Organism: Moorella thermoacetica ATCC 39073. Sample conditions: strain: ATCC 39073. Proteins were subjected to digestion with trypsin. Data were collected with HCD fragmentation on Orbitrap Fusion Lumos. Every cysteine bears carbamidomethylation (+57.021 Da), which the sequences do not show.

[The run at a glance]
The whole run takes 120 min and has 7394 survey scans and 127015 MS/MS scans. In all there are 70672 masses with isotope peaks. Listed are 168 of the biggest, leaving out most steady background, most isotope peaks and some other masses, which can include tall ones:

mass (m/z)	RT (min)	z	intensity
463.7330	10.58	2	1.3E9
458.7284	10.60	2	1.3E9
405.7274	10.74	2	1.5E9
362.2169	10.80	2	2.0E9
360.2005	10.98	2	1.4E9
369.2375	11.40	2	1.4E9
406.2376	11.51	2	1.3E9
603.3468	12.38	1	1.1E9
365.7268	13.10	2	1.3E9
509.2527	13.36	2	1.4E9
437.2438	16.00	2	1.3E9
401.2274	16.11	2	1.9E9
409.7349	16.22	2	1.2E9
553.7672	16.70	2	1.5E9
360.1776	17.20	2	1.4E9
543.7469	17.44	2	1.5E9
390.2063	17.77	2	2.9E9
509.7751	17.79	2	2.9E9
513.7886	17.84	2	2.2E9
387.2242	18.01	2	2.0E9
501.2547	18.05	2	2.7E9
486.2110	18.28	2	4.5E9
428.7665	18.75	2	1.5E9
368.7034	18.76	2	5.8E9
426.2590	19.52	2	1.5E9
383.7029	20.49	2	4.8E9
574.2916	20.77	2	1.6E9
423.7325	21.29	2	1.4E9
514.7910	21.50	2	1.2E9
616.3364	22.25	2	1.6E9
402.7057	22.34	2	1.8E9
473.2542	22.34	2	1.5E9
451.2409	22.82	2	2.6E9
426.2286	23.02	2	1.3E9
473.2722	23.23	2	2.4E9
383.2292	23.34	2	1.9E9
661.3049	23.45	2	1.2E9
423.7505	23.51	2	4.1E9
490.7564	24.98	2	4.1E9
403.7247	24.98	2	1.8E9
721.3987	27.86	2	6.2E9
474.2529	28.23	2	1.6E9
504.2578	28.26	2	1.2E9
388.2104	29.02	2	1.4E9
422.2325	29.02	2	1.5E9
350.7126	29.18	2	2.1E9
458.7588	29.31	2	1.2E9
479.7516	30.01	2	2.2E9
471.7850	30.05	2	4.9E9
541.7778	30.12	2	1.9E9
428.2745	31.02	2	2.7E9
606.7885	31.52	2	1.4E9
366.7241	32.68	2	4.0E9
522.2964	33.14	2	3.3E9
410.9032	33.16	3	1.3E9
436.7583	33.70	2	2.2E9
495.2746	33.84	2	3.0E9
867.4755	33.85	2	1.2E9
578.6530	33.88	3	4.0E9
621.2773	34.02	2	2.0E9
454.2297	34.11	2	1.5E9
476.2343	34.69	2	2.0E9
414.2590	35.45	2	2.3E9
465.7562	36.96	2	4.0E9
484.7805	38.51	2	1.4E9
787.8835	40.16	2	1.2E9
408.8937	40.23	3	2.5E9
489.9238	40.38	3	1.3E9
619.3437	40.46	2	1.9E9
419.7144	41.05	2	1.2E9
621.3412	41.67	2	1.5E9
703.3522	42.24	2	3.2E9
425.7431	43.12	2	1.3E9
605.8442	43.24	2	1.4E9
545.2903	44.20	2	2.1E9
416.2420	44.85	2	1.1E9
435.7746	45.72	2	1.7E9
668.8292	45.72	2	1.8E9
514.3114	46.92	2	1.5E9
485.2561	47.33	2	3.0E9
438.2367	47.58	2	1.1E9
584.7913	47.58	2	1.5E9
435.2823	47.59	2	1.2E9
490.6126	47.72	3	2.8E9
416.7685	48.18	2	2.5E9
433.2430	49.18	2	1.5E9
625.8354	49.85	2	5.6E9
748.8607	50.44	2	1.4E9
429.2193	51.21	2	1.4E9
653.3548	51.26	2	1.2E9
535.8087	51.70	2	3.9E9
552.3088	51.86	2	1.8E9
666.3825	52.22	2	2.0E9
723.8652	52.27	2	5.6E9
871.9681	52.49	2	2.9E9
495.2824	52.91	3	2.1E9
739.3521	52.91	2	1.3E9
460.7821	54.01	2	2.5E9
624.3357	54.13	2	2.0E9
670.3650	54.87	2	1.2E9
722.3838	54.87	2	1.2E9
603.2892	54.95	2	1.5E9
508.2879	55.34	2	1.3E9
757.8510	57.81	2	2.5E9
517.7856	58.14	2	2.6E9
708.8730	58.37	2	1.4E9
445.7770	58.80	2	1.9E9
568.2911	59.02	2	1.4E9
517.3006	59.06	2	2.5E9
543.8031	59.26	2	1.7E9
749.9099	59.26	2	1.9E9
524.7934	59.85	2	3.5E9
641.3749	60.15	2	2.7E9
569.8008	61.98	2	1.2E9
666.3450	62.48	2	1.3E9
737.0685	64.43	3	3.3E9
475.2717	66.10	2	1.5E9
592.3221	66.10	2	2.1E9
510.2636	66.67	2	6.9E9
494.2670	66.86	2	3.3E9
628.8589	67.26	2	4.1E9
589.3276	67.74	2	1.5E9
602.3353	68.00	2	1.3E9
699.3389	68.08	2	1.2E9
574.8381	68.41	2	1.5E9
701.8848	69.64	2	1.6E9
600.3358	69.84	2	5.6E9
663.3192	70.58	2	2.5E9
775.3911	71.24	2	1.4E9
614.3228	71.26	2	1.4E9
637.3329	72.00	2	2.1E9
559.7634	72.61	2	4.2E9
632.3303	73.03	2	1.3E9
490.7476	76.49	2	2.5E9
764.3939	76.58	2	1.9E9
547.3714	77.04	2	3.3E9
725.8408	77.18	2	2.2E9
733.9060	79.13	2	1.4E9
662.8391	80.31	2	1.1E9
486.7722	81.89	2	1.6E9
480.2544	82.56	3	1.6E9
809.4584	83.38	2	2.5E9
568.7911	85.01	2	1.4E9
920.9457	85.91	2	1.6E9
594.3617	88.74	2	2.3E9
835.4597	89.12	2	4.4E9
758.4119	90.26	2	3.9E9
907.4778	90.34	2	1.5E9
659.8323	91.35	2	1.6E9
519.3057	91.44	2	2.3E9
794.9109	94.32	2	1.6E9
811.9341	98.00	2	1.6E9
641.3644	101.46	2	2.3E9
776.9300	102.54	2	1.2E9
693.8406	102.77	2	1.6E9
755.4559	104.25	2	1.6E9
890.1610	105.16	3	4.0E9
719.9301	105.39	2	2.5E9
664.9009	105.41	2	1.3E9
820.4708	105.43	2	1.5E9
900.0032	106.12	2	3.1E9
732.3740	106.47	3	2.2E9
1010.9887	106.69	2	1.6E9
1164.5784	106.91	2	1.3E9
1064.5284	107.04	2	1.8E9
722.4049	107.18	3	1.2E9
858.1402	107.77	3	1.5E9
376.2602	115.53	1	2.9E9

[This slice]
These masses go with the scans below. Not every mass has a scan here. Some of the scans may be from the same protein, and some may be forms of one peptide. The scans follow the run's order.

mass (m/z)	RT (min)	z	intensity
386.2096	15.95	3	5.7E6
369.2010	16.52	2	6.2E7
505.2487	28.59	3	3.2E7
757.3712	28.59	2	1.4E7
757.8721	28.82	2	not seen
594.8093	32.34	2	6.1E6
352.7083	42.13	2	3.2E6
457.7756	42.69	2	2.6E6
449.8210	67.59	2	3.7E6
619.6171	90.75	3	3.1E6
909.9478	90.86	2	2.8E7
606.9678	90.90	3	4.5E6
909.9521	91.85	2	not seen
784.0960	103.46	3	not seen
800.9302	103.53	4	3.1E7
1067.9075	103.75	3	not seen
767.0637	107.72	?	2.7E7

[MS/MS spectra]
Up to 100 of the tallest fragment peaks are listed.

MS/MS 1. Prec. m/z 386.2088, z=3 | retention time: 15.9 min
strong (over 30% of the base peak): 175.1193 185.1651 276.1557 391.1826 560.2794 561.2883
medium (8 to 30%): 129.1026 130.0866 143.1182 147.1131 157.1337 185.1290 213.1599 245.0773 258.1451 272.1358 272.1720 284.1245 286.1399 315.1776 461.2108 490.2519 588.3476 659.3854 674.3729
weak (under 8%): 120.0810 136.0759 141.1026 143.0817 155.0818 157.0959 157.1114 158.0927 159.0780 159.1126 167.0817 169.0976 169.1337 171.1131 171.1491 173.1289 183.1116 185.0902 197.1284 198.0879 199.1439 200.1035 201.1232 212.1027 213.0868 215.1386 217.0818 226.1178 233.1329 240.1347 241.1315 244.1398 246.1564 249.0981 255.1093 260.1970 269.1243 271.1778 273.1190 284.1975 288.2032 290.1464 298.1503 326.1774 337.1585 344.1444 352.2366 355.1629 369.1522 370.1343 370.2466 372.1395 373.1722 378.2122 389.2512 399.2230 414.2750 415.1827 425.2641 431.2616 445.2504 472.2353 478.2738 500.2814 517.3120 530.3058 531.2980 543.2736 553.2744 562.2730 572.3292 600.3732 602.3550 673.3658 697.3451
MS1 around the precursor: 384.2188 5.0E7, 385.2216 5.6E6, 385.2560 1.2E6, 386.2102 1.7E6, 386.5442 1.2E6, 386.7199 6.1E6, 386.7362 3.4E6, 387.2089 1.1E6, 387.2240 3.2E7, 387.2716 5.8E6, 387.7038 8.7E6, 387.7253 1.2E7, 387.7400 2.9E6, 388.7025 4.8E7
Peptide candidates: {"AQHGVSVM(+15.99)AIK": "55%", "anything else": "45%"}
Fragment annotation: 129.1026 [y1-18] | 147.1131 [y1] | 130.0866 [y1-17] | 414.2750 [y4-64] | 260.1970 [y2] | 478.2738 [y4] | 562.2730 [b6-18] | 337.1585 [b3] | 200.1035 [b2] | 600.3732 [y6-64]
Likely co-fragmented peptide: LAAQTIR [z=2] - 175.1193 [y1] | 185.1290 [b2] | 288.2032 [y2] | 389.2512 [y3] | 517.3120 [y4] | 588.3476 [y5] | 659.3854 [y6]

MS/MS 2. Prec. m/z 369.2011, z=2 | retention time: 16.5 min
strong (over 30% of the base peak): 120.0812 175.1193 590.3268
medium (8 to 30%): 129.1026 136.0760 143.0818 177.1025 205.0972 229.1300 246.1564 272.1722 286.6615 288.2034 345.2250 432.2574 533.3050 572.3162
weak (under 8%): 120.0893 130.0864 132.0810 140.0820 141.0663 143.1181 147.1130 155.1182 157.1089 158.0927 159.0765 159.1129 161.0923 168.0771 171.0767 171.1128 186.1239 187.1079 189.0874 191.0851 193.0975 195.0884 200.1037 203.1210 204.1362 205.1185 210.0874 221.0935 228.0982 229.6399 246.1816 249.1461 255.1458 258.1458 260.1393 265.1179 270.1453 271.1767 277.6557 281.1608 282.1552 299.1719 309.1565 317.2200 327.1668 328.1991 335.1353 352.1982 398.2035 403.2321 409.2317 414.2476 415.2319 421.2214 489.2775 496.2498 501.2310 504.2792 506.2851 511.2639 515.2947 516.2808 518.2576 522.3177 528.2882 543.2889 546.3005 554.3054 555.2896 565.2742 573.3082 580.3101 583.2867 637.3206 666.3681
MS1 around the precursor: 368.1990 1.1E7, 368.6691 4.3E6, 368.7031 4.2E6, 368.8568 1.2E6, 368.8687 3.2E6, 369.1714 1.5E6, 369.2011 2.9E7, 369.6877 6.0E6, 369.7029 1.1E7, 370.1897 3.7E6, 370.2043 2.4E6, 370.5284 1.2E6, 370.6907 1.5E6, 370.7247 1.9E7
Peptide candidates: {"FGTSVAR": "99%"}
Fragment annotation: 120.0812 [F immonium] | 590.3268 [y6] | 175.1193 [y1] | 432.2574 [y4] | 572.3162 [y6-18] | 533.3050 [y5] | 286.6615 [y6-18(2+)] | 345.2250 [y3] | 177.1025 [a2] | 205.0972 [b2] | 246.1564 [y2] | 229.1300 [y2-17] | 158.0927 [y1-17] | 328.1991 [y3-17] | 159.1129 [int SV-28] | 159.0765 [int GT] | 515.2947 [y5-18] | 171.0767 [int TS-18] | 187.1079 [int SV] | 258.1458 [int SVA] | 415.2319 [y4-17] | 414.2476 [y4-18] | 189.0874 [int TS] | 161.0923 [int TS-28] | 141.0663 [int GT-18] | 157.1089 [y1-18] | 171.1128 [int VA] | 516.2808 [y5-17] | 143.1181 [int VA-28]

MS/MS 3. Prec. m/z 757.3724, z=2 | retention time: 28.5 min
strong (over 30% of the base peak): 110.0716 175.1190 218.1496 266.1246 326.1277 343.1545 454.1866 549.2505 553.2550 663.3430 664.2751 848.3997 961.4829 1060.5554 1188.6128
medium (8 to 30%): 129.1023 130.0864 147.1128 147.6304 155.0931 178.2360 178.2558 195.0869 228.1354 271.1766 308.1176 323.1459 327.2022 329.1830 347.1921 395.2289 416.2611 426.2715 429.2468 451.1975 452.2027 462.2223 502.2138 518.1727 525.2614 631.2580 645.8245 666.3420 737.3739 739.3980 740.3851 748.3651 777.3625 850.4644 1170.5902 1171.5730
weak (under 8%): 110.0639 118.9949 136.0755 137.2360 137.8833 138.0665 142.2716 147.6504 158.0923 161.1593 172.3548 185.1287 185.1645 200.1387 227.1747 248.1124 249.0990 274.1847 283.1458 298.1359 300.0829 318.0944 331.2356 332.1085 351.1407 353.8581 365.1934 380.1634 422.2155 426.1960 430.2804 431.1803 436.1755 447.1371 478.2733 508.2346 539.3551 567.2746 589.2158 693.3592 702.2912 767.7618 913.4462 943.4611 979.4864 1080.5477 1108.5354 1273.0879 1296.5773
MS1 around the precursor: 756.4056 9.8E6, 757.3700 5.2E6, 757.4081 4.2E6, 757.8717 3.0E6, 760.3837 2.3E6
Peptide candidates: {"MGHQVIAIDSDEAK": "99%"}
Fragment annotation: 961.4829 [y9] | 326.1277 [b3] | 454.1866 [b4] | 1060.5554 [y10] | 110.0716 [H immonium] | 848.3997 [y8] | 553.2550 [b5] | 549.2505 [y5] | 218.1496 [y2] | 1188.6128 [y11] | 663.3430 [y12(2+)] | 266.1246 [int HQ] | 664.2751 [y6] | 666.3420 [b6] | 737.3739 [b7] | 777.3625 [y7] | 347.1921 [y3] | 1171.5730 [y11-17] | 147.1128 [y1] | 329.1830 [y3-18] | 323.1459 [int GHQ] | 308.1176 [b3-18] | 130.0864 [y1-17] | 129.1023 [y1-18] | 850.4644 [b8] | 525.2614 [a5] | 748.3651 [prec-18(2+)] | 195.0869 [int GH] | 462.2223 [y4] | 228.1354 [int QV] | 1170.5902 [y11-18] | 185.1287 [int IA] | 436.1755 [b4-18] | 431.1803 [int IDSD] | 365.1934 [int HQV] | 422.2155 [int GHQV] | 200.1387 [y2-18] | 447.1371 [int DSDE] | 298.1359 [a3] | 478.2733 [int HQVI] | 300.0829 [int DSD-18] | 318.0944 [int DSD] | 1296.5773 [b12] | 332.1085 [int SDE]

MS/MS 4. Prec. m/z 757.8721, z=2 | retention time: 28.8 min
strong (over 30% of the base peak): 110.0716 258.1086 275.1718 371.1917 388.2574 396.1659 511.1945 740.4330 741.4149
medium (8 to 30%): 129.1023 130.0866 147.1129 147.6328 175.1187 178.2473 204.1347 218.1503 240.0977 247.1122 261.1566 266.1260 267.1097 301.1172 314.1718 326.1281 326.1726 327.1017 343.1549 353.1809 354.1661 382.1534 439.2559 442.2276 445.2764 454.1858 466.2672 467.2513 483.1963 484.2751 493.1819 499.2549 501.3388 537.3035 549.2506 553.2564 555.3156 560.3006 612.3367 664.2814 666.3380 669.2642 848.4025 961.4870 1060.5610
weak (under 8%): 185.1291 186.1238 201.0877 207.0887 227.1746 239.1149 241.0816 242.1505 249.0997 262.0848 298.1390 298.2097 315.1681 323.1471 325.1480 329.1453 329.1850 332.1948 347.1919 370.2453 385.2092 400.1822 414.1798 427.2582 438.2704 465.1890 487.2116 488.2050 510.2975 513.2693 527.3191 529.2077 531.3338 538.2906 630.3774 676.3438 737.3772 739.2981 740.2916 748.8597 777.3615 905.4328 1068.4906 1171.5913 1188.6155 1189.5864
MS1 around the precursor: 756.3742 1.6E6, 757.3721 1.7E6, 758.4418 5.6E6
Peptide candidates: {"MGHQVIAIDSDEAK as its M+1 isotope": "99%"}
Fragment annotation: 110.0716 [H immonium] | 326.1281 [b3] | 129.1023 [y1-18] | 454.1858 [b4] | 147.1129 [y1] | 961.4870 [y9] | 553.2564 [b5] | 848.4025 [y8] | 1060.5610 [y10] | 218.1503 [y2] | 549.2506 [y5] | 130.0866 [y1-17] | 664.2814 [y6] | 666.3380 [b6] | 737.3772 [b7] | 298.1390 [a3] | 1188.6155 [y11] | 347.1919 [y3] | 329.1850 [y3-18] | 777.3615 [y7] | 1171.5913 [y11-17] | 748.8597 [prec-17(2+)]

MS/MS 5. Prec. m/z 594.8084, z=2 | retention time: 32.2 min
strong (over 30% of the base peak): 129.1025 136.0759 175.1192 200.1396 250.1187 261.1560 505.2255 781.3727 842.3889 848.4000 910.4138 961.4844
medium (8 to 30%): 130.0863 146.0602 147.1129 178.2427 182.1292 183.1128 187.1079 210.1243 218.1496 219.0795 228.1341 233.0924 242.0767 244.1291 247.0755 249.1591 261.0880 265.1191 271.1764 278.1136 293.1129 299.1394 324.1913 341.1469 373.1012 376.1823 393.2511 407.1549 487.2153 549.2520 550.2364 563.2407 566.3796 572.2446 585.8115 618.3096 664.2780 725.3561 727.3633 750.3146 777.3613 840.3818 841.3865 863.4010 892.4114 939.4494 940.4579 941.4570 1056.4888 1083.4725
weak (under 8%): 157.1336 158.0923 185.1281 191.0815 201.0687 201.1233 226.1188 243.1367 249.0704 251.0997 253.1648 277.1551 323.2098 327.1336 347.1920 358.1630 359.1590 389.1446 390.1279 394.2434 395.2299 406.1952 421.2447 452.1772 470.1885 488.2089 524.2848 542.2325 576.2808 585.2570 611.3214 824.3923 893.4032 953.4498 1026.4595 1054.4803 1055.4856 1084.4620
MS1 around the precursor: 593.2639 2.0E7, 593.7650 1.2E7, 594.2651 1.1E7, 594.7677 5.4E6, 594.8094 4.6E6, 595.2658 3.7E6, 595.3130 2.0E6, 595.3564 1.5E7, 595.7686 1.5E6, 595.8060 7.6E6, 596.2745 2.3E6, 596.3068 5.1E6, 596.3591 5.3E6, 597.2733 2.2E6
Relative to scan 3, the neutral mass is about 325.13 Da lighter. Shared peaks include that scan's y1, y2, y3, y5, y6, y7, y8 and y9. Shifted by that mass: that scan's b5 to 228.1341 (b2 here).
Peptide candidates: {"QVIAIDSDEAK": "99%"}
Fragment annotation: 848.4000 [y8] | 961.4844 [y9] | 129.1025 [y1-18] | 200.1396 [a2] | 664.2780 [y6] | 777.3613 [y7] | 324.1913 [b3-17] | 147.1129 [y1] | 549.2520 [y5] | 228.1341 [b2] | 210.1243 [b2-18] | 218.1496 [y2] | 130.0863 [y1-17] | 395.2299 [b4-17] | 323.2098 [b3-18] | 347.1920 [y3] | 394.2434 [b4-18] | 953.4498 [b9-18] | 201.1233 [y2-17]

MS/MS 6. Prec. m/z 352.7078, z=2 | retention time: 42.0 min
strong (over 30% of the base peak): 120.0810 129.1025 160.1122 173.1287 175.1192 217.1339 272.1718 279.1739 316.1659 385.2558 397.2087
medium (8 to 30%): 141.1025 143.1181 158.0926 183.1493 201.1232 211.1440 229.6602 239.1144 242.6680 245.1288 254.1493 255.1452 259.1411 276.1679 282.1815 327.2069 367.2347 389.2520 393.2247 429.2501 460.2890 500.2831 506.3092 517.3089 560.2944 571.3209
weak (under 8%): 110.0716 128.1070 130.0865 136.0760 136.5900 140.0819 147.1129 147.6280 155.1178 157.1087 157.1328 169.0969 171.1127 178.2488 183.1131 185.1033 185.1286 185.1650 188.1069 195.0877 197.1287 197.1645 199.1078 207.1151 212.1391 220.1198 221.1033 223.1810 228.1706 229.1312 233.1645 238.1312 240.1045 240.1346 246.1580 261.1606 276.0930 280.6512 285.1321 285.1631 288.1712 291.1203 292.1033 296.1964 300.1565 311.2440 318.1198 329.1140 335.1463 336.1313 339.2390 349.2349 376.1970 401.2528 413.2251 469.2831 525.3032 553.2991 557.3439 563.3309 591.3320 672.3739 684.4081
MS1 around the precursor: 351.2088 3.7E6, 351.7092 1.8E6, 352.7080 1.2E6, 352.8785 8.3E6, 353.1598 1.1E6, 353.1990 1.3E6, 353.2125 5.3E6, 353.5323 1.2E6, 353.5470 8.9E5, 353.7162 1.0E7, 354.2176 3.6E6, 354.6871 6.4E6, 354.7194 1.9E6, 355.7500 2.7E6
Peptide candidates: {"MLAKGGK": "80%", "anything else": "20%"}
Fragment annotation: 129.1025 [y1-18] | 217.1339 [a2] | 316.1659 [b3] | 460.2890 [y5] | 245.1288 [b2] | 389.2520 [y4] | 147.1129 [y1] | 261.1606 [y3] | 288.1712 [a3] | 130.0865 [y1-17]

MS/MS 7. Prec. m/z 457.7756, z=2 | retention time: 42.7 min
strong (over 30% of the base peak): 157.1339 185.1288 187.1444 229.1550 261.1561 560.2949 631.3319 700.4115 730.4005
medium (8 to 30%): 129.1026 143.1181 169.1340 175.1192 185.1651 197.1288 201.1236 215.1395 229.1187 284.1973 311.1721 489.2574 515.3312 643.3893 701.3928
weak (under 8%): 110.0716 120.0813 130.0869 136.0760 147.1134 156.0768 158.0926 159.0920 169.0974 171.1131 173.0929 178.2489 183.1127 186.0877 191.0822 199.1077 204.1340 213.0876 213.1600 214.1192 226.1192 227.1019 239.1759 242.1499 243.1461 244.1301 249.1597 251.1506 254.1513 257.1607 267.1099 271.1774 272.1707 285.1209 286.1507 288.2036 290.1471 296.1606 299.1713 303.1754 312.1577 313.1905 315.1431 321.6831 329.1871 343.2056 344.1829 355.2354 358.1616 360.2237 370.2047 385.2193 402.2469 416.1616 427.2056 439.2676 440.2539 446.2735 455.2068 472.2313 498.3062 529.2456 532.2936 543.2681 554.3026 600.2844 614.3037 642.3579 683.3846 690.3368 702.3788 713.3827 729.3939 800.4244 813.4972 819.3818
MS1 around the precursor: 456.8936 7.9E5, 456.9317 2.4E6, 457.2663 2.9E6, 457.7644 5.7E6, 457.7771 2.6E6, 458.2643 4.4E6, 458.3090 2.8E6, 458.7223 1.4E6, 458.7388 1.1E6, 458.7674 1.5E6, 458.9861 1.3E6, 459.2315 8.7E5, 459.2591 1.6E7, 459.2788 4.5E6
Peptide candidates: {"TLGQLNLR": "99%"}
Fragment annotation: 700.4115 [y6] | 187.1444 [a2] | 175.1192 [y1] | 515.3312 [y4] | 215.1395 [b2] | 197.1288 [b2-18] | 643.3893 [y5] | 683.3846 [y6-17] | 402.2469 [y3] | 813.4972 [y7] | 158.0926 [y1-17] | 498.3062 [y4-17] | 271.1774 [y2-17] | 288.2036 [y2] | 299.1713 [int LGQ] | 385.2193 [y3-17] | 254.1513 [b3-18]
Likely co-fragmented peptide: ALVAAWQR [z=2] - 185.1288 [b2] | 284.1973 [b3] | 303.1754 [y2] | 355.2354 [b4] | 489.2574 [y3] | 560.2949 [y4] | 631.3319 [y5] | 730.4005 [y6]

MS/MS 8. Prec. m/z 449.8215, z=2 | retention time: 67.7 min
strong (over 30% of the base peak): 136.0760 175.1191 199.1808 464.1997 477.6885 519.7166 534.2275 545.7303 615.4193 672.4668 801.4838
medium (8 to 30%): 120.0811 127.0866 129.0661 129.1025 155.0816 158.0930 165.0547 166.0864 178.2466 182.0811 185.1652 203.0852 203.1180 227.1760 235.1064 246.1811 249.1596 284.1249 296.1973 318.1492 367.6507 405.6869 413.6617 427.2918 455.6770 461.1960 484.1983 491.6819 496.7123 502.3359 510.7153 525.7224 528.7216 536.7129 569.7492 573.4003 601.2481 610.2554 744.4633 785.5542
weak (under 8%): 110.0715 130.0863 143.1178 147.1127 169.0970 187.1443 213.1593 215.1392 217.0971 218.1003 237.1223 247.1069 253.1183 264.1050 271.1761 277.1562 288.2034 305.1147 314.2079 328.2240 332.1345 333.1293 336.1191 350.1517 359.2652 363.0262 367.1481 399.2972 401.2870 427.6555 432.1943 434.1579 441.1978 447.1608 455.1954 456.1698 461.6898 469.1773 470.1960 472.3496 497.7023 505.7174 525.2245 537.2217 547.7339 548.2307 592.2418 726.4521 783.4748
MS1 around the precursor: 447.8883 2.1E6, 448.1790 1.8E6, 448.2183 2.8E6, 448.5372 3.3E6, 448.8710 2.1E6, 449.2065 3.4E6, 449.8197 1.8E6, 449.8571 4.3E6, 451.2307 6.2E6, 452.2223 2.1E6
Peptide candidates: {"ILVTLIVK": "99%"}
Fragment annotation: 672.4668 [y6] | 199.1808 [a2] | 427.2918 [b4] | 785.5542 [y7] | 227.1760 [b2] | 573.4003 [y5] | 129.1025 [y1-18] | 246.1811 [y2] | 147.1127 [y1] | 328.2240 [y6-17(2+)] | 399.2972 [a4] | 359.2652 [y3] | 130.0863 [y1-17] | 472.3496 [y4]

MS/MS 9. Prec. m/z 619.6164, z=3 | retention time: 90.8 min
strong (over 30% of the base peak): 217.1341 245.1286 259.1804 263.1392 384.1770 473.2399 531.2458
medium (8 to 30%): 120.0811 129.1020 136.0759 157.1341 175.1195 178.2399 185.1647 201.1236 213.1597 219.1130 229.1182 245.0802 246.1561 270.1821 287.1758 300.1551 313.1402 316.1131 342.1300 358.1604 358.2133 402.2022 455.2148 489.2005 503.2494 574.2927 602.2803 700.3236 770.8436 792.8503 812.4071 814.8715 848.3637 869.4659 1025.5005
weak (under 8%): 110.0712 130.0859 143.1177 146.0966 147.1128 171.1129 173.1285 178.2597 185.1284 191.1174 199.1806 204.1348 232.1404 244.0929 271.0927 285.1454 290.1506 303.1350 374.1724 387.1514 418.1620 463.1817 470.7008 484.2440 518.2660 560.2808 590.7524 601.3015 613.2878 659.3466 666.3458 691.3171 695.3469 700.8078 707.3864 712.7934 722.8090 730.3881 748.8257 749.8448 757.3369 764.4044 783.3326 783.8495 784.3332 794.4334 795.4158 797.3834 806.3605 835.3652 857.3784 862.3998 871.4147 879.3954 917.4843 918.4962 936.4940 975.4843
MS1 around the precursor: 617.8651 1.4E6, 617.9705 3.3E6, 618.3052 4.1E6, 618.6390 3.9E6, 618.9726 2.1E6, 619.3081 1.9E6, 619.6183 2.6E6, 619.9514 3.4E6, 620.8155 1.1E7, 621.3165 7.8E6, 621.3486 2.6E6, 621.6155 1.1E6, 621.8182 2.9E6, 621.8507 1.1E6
Peptide candidates: {"VEALMDEVTTAVQADAR and a calcium ion in place of two protons (+37.947 Da), position not fixed by the fragments": "40%", "anything else": "60%"}
Fragment annotation: 229.1182 [b2] | 246.1561 [y2] | 201.1236 [a2] | 175.1195 [y1] | 814.8715 [y15(2+)] | 300.1551 [b3] | 770.8436 [y14-17(2+)] | 879.3954 [y16(2+)] | 806.3605 [y15-17(2+)] | 730.3881 [y7] | 659.3466 [y6] | 722.8090 [y13(2+)] | 560.2808 [y5]

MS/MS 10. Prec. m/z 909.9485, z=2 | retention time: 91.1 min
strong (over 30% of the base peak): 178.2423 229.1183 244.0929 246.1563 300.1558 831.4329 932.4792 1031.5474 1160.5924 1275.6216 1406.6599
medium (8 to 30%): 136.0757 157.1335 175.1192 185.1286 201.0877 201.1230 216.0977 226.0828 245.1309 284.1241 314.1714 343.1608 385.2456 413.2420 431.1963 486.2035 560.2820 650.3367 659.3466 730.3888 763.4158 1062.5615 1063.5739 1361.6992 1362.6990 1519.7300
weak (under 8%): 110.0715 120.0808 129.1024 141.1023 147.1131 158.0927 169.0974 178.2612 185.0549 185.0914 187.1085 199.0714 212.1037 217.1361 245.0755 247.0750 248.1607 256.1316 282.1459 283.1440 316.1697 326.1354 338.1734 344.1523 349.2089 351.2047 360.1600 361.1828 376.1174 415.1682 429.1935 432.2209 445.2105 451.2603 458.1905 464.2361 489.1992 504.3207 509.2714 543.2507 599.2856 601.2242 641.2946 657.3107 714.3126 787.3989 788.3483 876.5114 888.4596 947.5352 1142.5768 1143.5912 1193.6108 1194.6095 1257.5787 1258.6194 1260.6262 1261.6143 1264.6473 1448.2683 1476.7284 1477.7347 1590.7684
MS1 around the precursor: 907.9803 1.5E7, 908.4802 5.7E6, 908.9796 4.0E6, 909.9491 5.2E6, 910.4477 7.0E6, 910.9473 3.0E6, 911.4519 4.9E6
Peptide candidates: {"VEALMDEVTTAVQADAR": "99%"}
Fragment annotation: 932.4792 [y9] | 300.1558 [b3] | 246.1563 [y2] | 1275.6216 [y12] | 229.1183 [b2] | 1406.6599 [y13] | 1031.5474 [y10] | 1160.5924 [y11] | 831.4329 [y8] | 730.3888 [y7] | 201.1230 [a2] | 659.3466 [y6] | 560.2820 [y5] | 175.1192 [y1] | 314.1714 [int EAL] | 413.2420 [b4] | 385.2456 [a4] | 185.1286 [int AL] | 157.1335 [int AL-28] | 201.0877 [int EA] | 1519.7300 [y14] | 431.1963 [int ALMD] | 245.1309 [int LM] | 543.2507 [y5-17] | 361.1828 [y3] | 376.1174 [int MDE] | 432.2209 [y4] | 360.1600 [int LMD] | 1590.7684 [y15] | 247.0750 [int MD] | 344.1523 [y3-17] | 217.1361 [int LM-28] | 1142.5768 [y11-18] | 641.2946 [b6-18] | 245.0755 [int DE] | 158.0927 [y1-17] | 445.2105 [int EALM] | 282.1459 [b3-18] | 316.1697 [int ALM] | 788.3483 [b7] | 489.1992 [int LMDE]

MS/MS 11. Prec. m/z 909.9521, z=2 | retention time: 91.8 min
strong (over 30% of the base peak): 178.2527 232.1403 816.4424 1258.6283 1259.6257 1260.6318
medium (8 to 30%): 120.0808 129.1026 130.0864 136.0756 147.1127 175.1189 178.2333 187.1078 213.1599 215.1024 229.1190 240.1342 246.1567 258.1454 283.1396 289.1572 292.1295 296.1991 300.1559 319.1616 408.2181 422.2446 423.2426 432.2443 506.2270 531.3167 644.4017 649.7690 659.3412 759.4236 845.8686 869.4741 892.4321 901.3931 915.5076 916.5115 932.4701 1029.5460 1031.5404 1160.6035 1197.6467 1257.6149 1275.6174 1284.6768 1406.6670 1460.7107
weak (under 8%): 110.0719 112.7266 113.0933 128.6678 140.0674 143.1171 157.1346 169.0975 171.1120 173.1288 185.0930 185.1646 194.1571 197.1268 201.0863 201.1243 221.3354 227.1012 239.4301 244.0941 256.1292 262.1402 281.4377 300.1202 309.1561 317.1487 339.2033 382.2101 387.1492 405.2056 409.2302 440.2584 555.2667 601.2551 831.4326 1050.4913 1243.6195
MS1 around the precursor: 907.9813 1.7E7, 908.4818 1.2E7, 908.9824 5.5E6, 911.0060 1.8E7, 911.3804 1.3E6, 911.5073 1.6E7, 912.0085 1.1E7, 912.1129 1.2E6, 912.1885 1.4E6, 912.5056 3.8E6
Same precursor as scan 10. Shared peaks include scan 10's y2, y6, y8, y9, y10, y11, y12 and y13.
Peptide candidates: {"VEALMDEVTTAVQADAR": "99%"}
Fragment annotation: 1260.6318 [b12 isotope] | 1259.6257 [b12] | 932.4701 [y9] | 300.1559 [b3] | 1275.6174 [y12] | 229.1190 [b2] | 1406.6670 [y13] | 1031.5404 [y10] | 175.1189 [y1] | 246.1567 [y2] | 1257.6149 [y12-18] | 1160.6035 [y11] | 659.3412 [y6] | 831.4326 [y8] | 201.1243 [a2]

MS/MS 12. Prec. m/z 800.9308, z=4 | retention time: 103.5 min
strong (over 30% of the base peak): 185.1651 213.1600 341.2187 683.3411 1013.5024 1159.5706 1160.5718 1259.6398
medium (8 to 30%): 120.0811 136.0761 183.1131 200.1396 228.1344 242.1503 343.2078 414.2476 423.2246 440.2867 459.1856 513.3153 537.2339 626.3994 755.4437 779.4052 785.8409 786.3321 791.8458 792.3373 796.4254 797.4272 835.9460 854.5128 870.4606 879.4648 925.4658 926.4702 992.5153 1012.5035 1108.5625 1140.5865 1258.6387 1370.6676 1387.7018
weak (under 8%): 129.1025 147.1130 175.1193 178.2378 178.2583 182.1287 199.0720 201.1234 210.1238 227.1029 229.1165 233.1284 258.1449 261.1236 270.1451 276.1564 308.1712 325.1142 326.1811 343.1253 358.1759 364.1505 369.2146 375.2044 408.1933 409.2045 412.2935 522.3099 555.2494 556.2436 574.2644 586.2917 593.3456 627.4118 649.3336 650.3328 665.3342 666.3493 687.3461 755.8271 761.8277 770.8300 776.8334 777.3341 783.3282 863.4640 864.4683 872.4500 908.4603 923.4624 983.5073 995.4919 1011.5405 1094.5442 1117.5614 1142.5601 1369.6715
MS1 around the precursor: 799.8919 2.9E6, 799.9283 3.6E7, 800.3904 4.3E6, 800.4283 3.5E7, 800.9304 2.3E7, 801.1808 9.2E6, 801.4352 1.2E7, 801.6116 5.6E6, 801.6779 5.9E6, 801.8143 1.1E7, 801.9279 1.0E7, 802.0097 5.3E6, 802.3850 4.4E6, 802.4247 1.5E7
Peptide candidates: {"VAHTLASGNVLEHIDLSPEYSIVEIVAPAR": "99%"}
Fragment annotation: 755.4437 [y7] | 513.3153 [y5] | 854.5128 [y8] | 796.4254 [prec-18(4+)] | 626.3994 [y6] | 414.2476 [y4] | 879.4648 [b17(2+)] | 992.5153 [b19(2+)] | 136.0761 [Y immonium] | 870.4606 [b17-18(2+)] | 343.2078 [y3] | 1108.5625 [b21-18(2+)] | 835.9460 [b16(2+)] | 779.4052 [b15(2+)] | 175.1193 [y1] | 1117.5614 [b21(2+)] | 308.1712 [b3] | 326.1811 [y3-17] | 522.3099 [b5] | 593.3456 [b6] | 983.5073 [b19-18(2+)] | 358.1759 [int SGNV]

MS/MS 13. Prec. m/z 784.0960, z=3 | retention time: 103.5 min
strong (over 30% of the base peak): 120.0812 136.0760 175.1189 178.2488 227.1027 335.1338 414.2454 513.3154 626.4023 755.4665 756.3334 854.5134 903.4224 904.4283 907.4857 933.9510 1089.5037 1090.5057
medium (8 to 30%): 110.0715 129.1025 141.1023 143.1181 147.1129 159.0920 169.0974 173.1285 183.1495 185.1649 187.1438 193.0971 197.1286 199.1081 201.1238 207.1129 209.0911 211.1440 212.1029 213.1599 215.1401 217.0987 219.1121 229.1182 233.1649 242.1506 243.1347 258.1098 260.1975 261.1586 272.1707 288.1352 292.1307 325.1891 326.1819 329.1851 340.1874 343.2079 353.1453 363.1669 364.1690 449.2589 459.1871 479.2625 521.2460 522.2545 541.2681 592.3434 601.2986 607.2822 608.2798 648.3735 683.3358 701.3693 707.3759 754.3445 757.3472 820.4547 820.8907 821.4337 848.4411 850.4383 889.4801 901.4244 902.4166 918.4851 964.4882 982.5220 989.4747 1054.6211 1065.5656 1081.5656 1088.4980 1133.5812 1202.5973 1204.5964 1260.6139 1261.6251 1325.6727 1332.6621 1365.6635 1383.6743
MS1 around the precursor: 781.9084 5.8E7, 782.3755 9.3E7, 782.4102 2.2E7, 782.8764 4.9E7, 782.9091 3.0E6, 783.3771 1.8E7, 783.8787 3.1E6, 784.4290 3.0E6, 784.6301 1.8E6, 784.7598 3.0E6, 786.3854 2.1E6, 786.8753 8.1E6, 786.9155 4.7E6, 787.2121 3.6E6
Relative to scan 12, the neutral mass is about 850.43 Da lighter. Shared peaks include that scan's y1, y3, y4, y5, y6 and y8.
Peptide candidates: {"VLEHIDLSPEYSIVEIVAPAR": "99%"}
Fragment annotation: 136.0760 [Y immonium] | 854.5134 [y8] | 513.3154 [y5] | 907.4857 [b8] | 414.2454 [y4] | 175.1189 [y1] | 626.4023 [y6] | 343.2079 [y3] | 110.0715 [H immonium] | 185.1649 [a2] | 1365.6635 [b12-18] | 889.4801 [b8-18] | 1133.5812 [b10] | 213.1599 [b2] | 820.4547 [b7] | 683.3358 [b12-18(2+)] | 707.3759 [b6] | 479.2625 [b4] | 326.1819 [y3-17] | 592.3434 [b5] | 1383.6743 [b12] | 1054.6211 [y10]

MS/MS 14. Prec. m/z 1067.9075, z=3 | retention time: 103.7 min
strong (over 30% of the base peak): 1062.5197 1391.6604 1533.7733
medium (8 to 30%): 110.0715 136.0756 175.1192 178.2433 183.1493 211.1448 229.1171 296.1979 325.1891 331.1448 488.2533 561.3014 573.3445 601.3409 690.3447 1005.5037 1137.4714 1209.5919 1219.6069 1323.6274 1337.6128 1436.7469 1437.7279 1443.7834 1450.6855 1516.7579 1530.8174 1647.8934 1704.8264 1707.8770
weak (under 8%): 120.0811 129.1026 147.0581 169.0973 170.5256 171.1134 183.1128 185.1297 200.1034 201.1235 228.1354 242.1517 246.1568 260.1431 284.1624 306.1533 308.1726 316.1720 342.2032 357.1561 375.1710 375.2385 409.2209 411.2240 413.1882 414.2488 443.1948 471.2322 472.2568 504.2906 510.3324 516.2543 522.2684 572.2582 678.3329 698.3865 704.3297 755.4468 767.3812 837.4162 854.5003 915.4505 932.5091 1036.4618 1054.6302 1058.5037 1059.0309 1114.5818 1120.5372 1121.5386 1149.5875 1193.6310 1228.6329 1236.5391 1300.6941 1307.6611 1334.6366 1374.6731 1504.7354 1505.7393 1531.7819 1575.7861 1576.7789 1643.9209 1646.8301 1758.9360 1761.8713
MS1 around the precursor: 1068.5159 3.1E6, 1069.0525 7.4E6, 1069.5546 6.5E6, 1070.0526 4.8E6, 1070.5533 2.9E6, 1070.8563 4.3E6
Peptide candidates: {"VAHTLASGNVLEHIDLSPEYSIVEIVAPAR as its M+1 isotope": "85%", "anything else": "15%"}
Fragment annotation: 1443.7834 [y13] | 110.0715 [H immonium] | 175.1192 [y1] | 136.0756 [Y immonium] | 1530.8174 [y14] | 308.1726 [b3] | 1758.9360 [y16] | 246.1568 [y2] | 504.2906 [b5-18] | 414.2488 [y4] | 932.5091 [b10-18] | 409.2209 [b4] | 1643.9209 [y15] | 755.4468 [y7] | 171.1134 [b2] | 1054.6302 [y10]

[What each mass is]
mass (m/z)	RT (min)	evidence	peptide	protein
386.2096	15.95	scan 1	AQHGVSVM(+15.99)AIK (uncertain)	TrkA (Q2RHN4), if the peptide is right
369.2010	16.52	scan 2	FGTSVAR	TrkA (Q2RHN4)
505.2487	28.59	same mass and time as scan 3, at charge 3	MGHQVIAIDSDEAK	TrkA (Q2RHN4)
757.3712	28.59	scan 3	MGHQVIAIDSDEAK	TrkA (Q2RHN4)
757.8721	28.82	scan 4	MGHQVIAIDSDEAK as its M+1 isotope	TrkA (Q2RHN4)
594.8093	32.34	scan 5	QVIAIDSDEAK	TrkA (Q2RHN4)
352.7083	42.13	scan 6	MLAKGGK (uncertain)	TrkA (Q2RHN4), if the peptide is right
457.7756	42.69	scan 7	TLGQLNLR	TrkA (Q2RHN4)
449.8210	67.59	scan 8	ILVTLIVK	TrkA (Q2RHN4)
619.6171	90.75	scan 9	VEALMDEVTTAVQADAR plus a calcium ion in place of two protons (+37.947 Da), site not determined (only a guess)	TrkA (Q2RHN4), if the peptide is right
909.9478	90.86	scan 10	VEALMDEVTTAVQADAR	TrkA (Q2RHN4)
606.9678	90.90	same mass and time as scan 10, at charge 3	VEALMDEVTTAVQADAR	TrkA (Q2RHN4)
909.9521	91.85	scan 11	VEALMDEVTTAVQADAR	TrkA (Q2RHN4)
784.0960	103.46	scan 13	VLEHIDLSPEYSIVEIVAPAR	TrkA (Q2RHN4)
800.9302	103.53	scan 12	VAHTLASGNVLEHIDLSPEYSIVEIVAPAR	TrkA (Q2RHN4)
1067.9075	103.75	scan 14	VAHTLASGNVLEHIDLSPEYSIVEIVAPAR as its M+1 isotope	TrkA (Q2RHN4)
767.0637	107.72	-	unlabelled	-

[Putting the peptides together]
- Scans 2, 3, 4, 5, 7, 8, 10, 11, 12, 13 and 14: 8 peptides of TrkA (Moth_1754, Q2RHN4). These scans cover residues 20-26, 31-61, 89-96, 135-164 and 169-176 of its 227 residues. Scans 1, 6 and 9 may belong here too.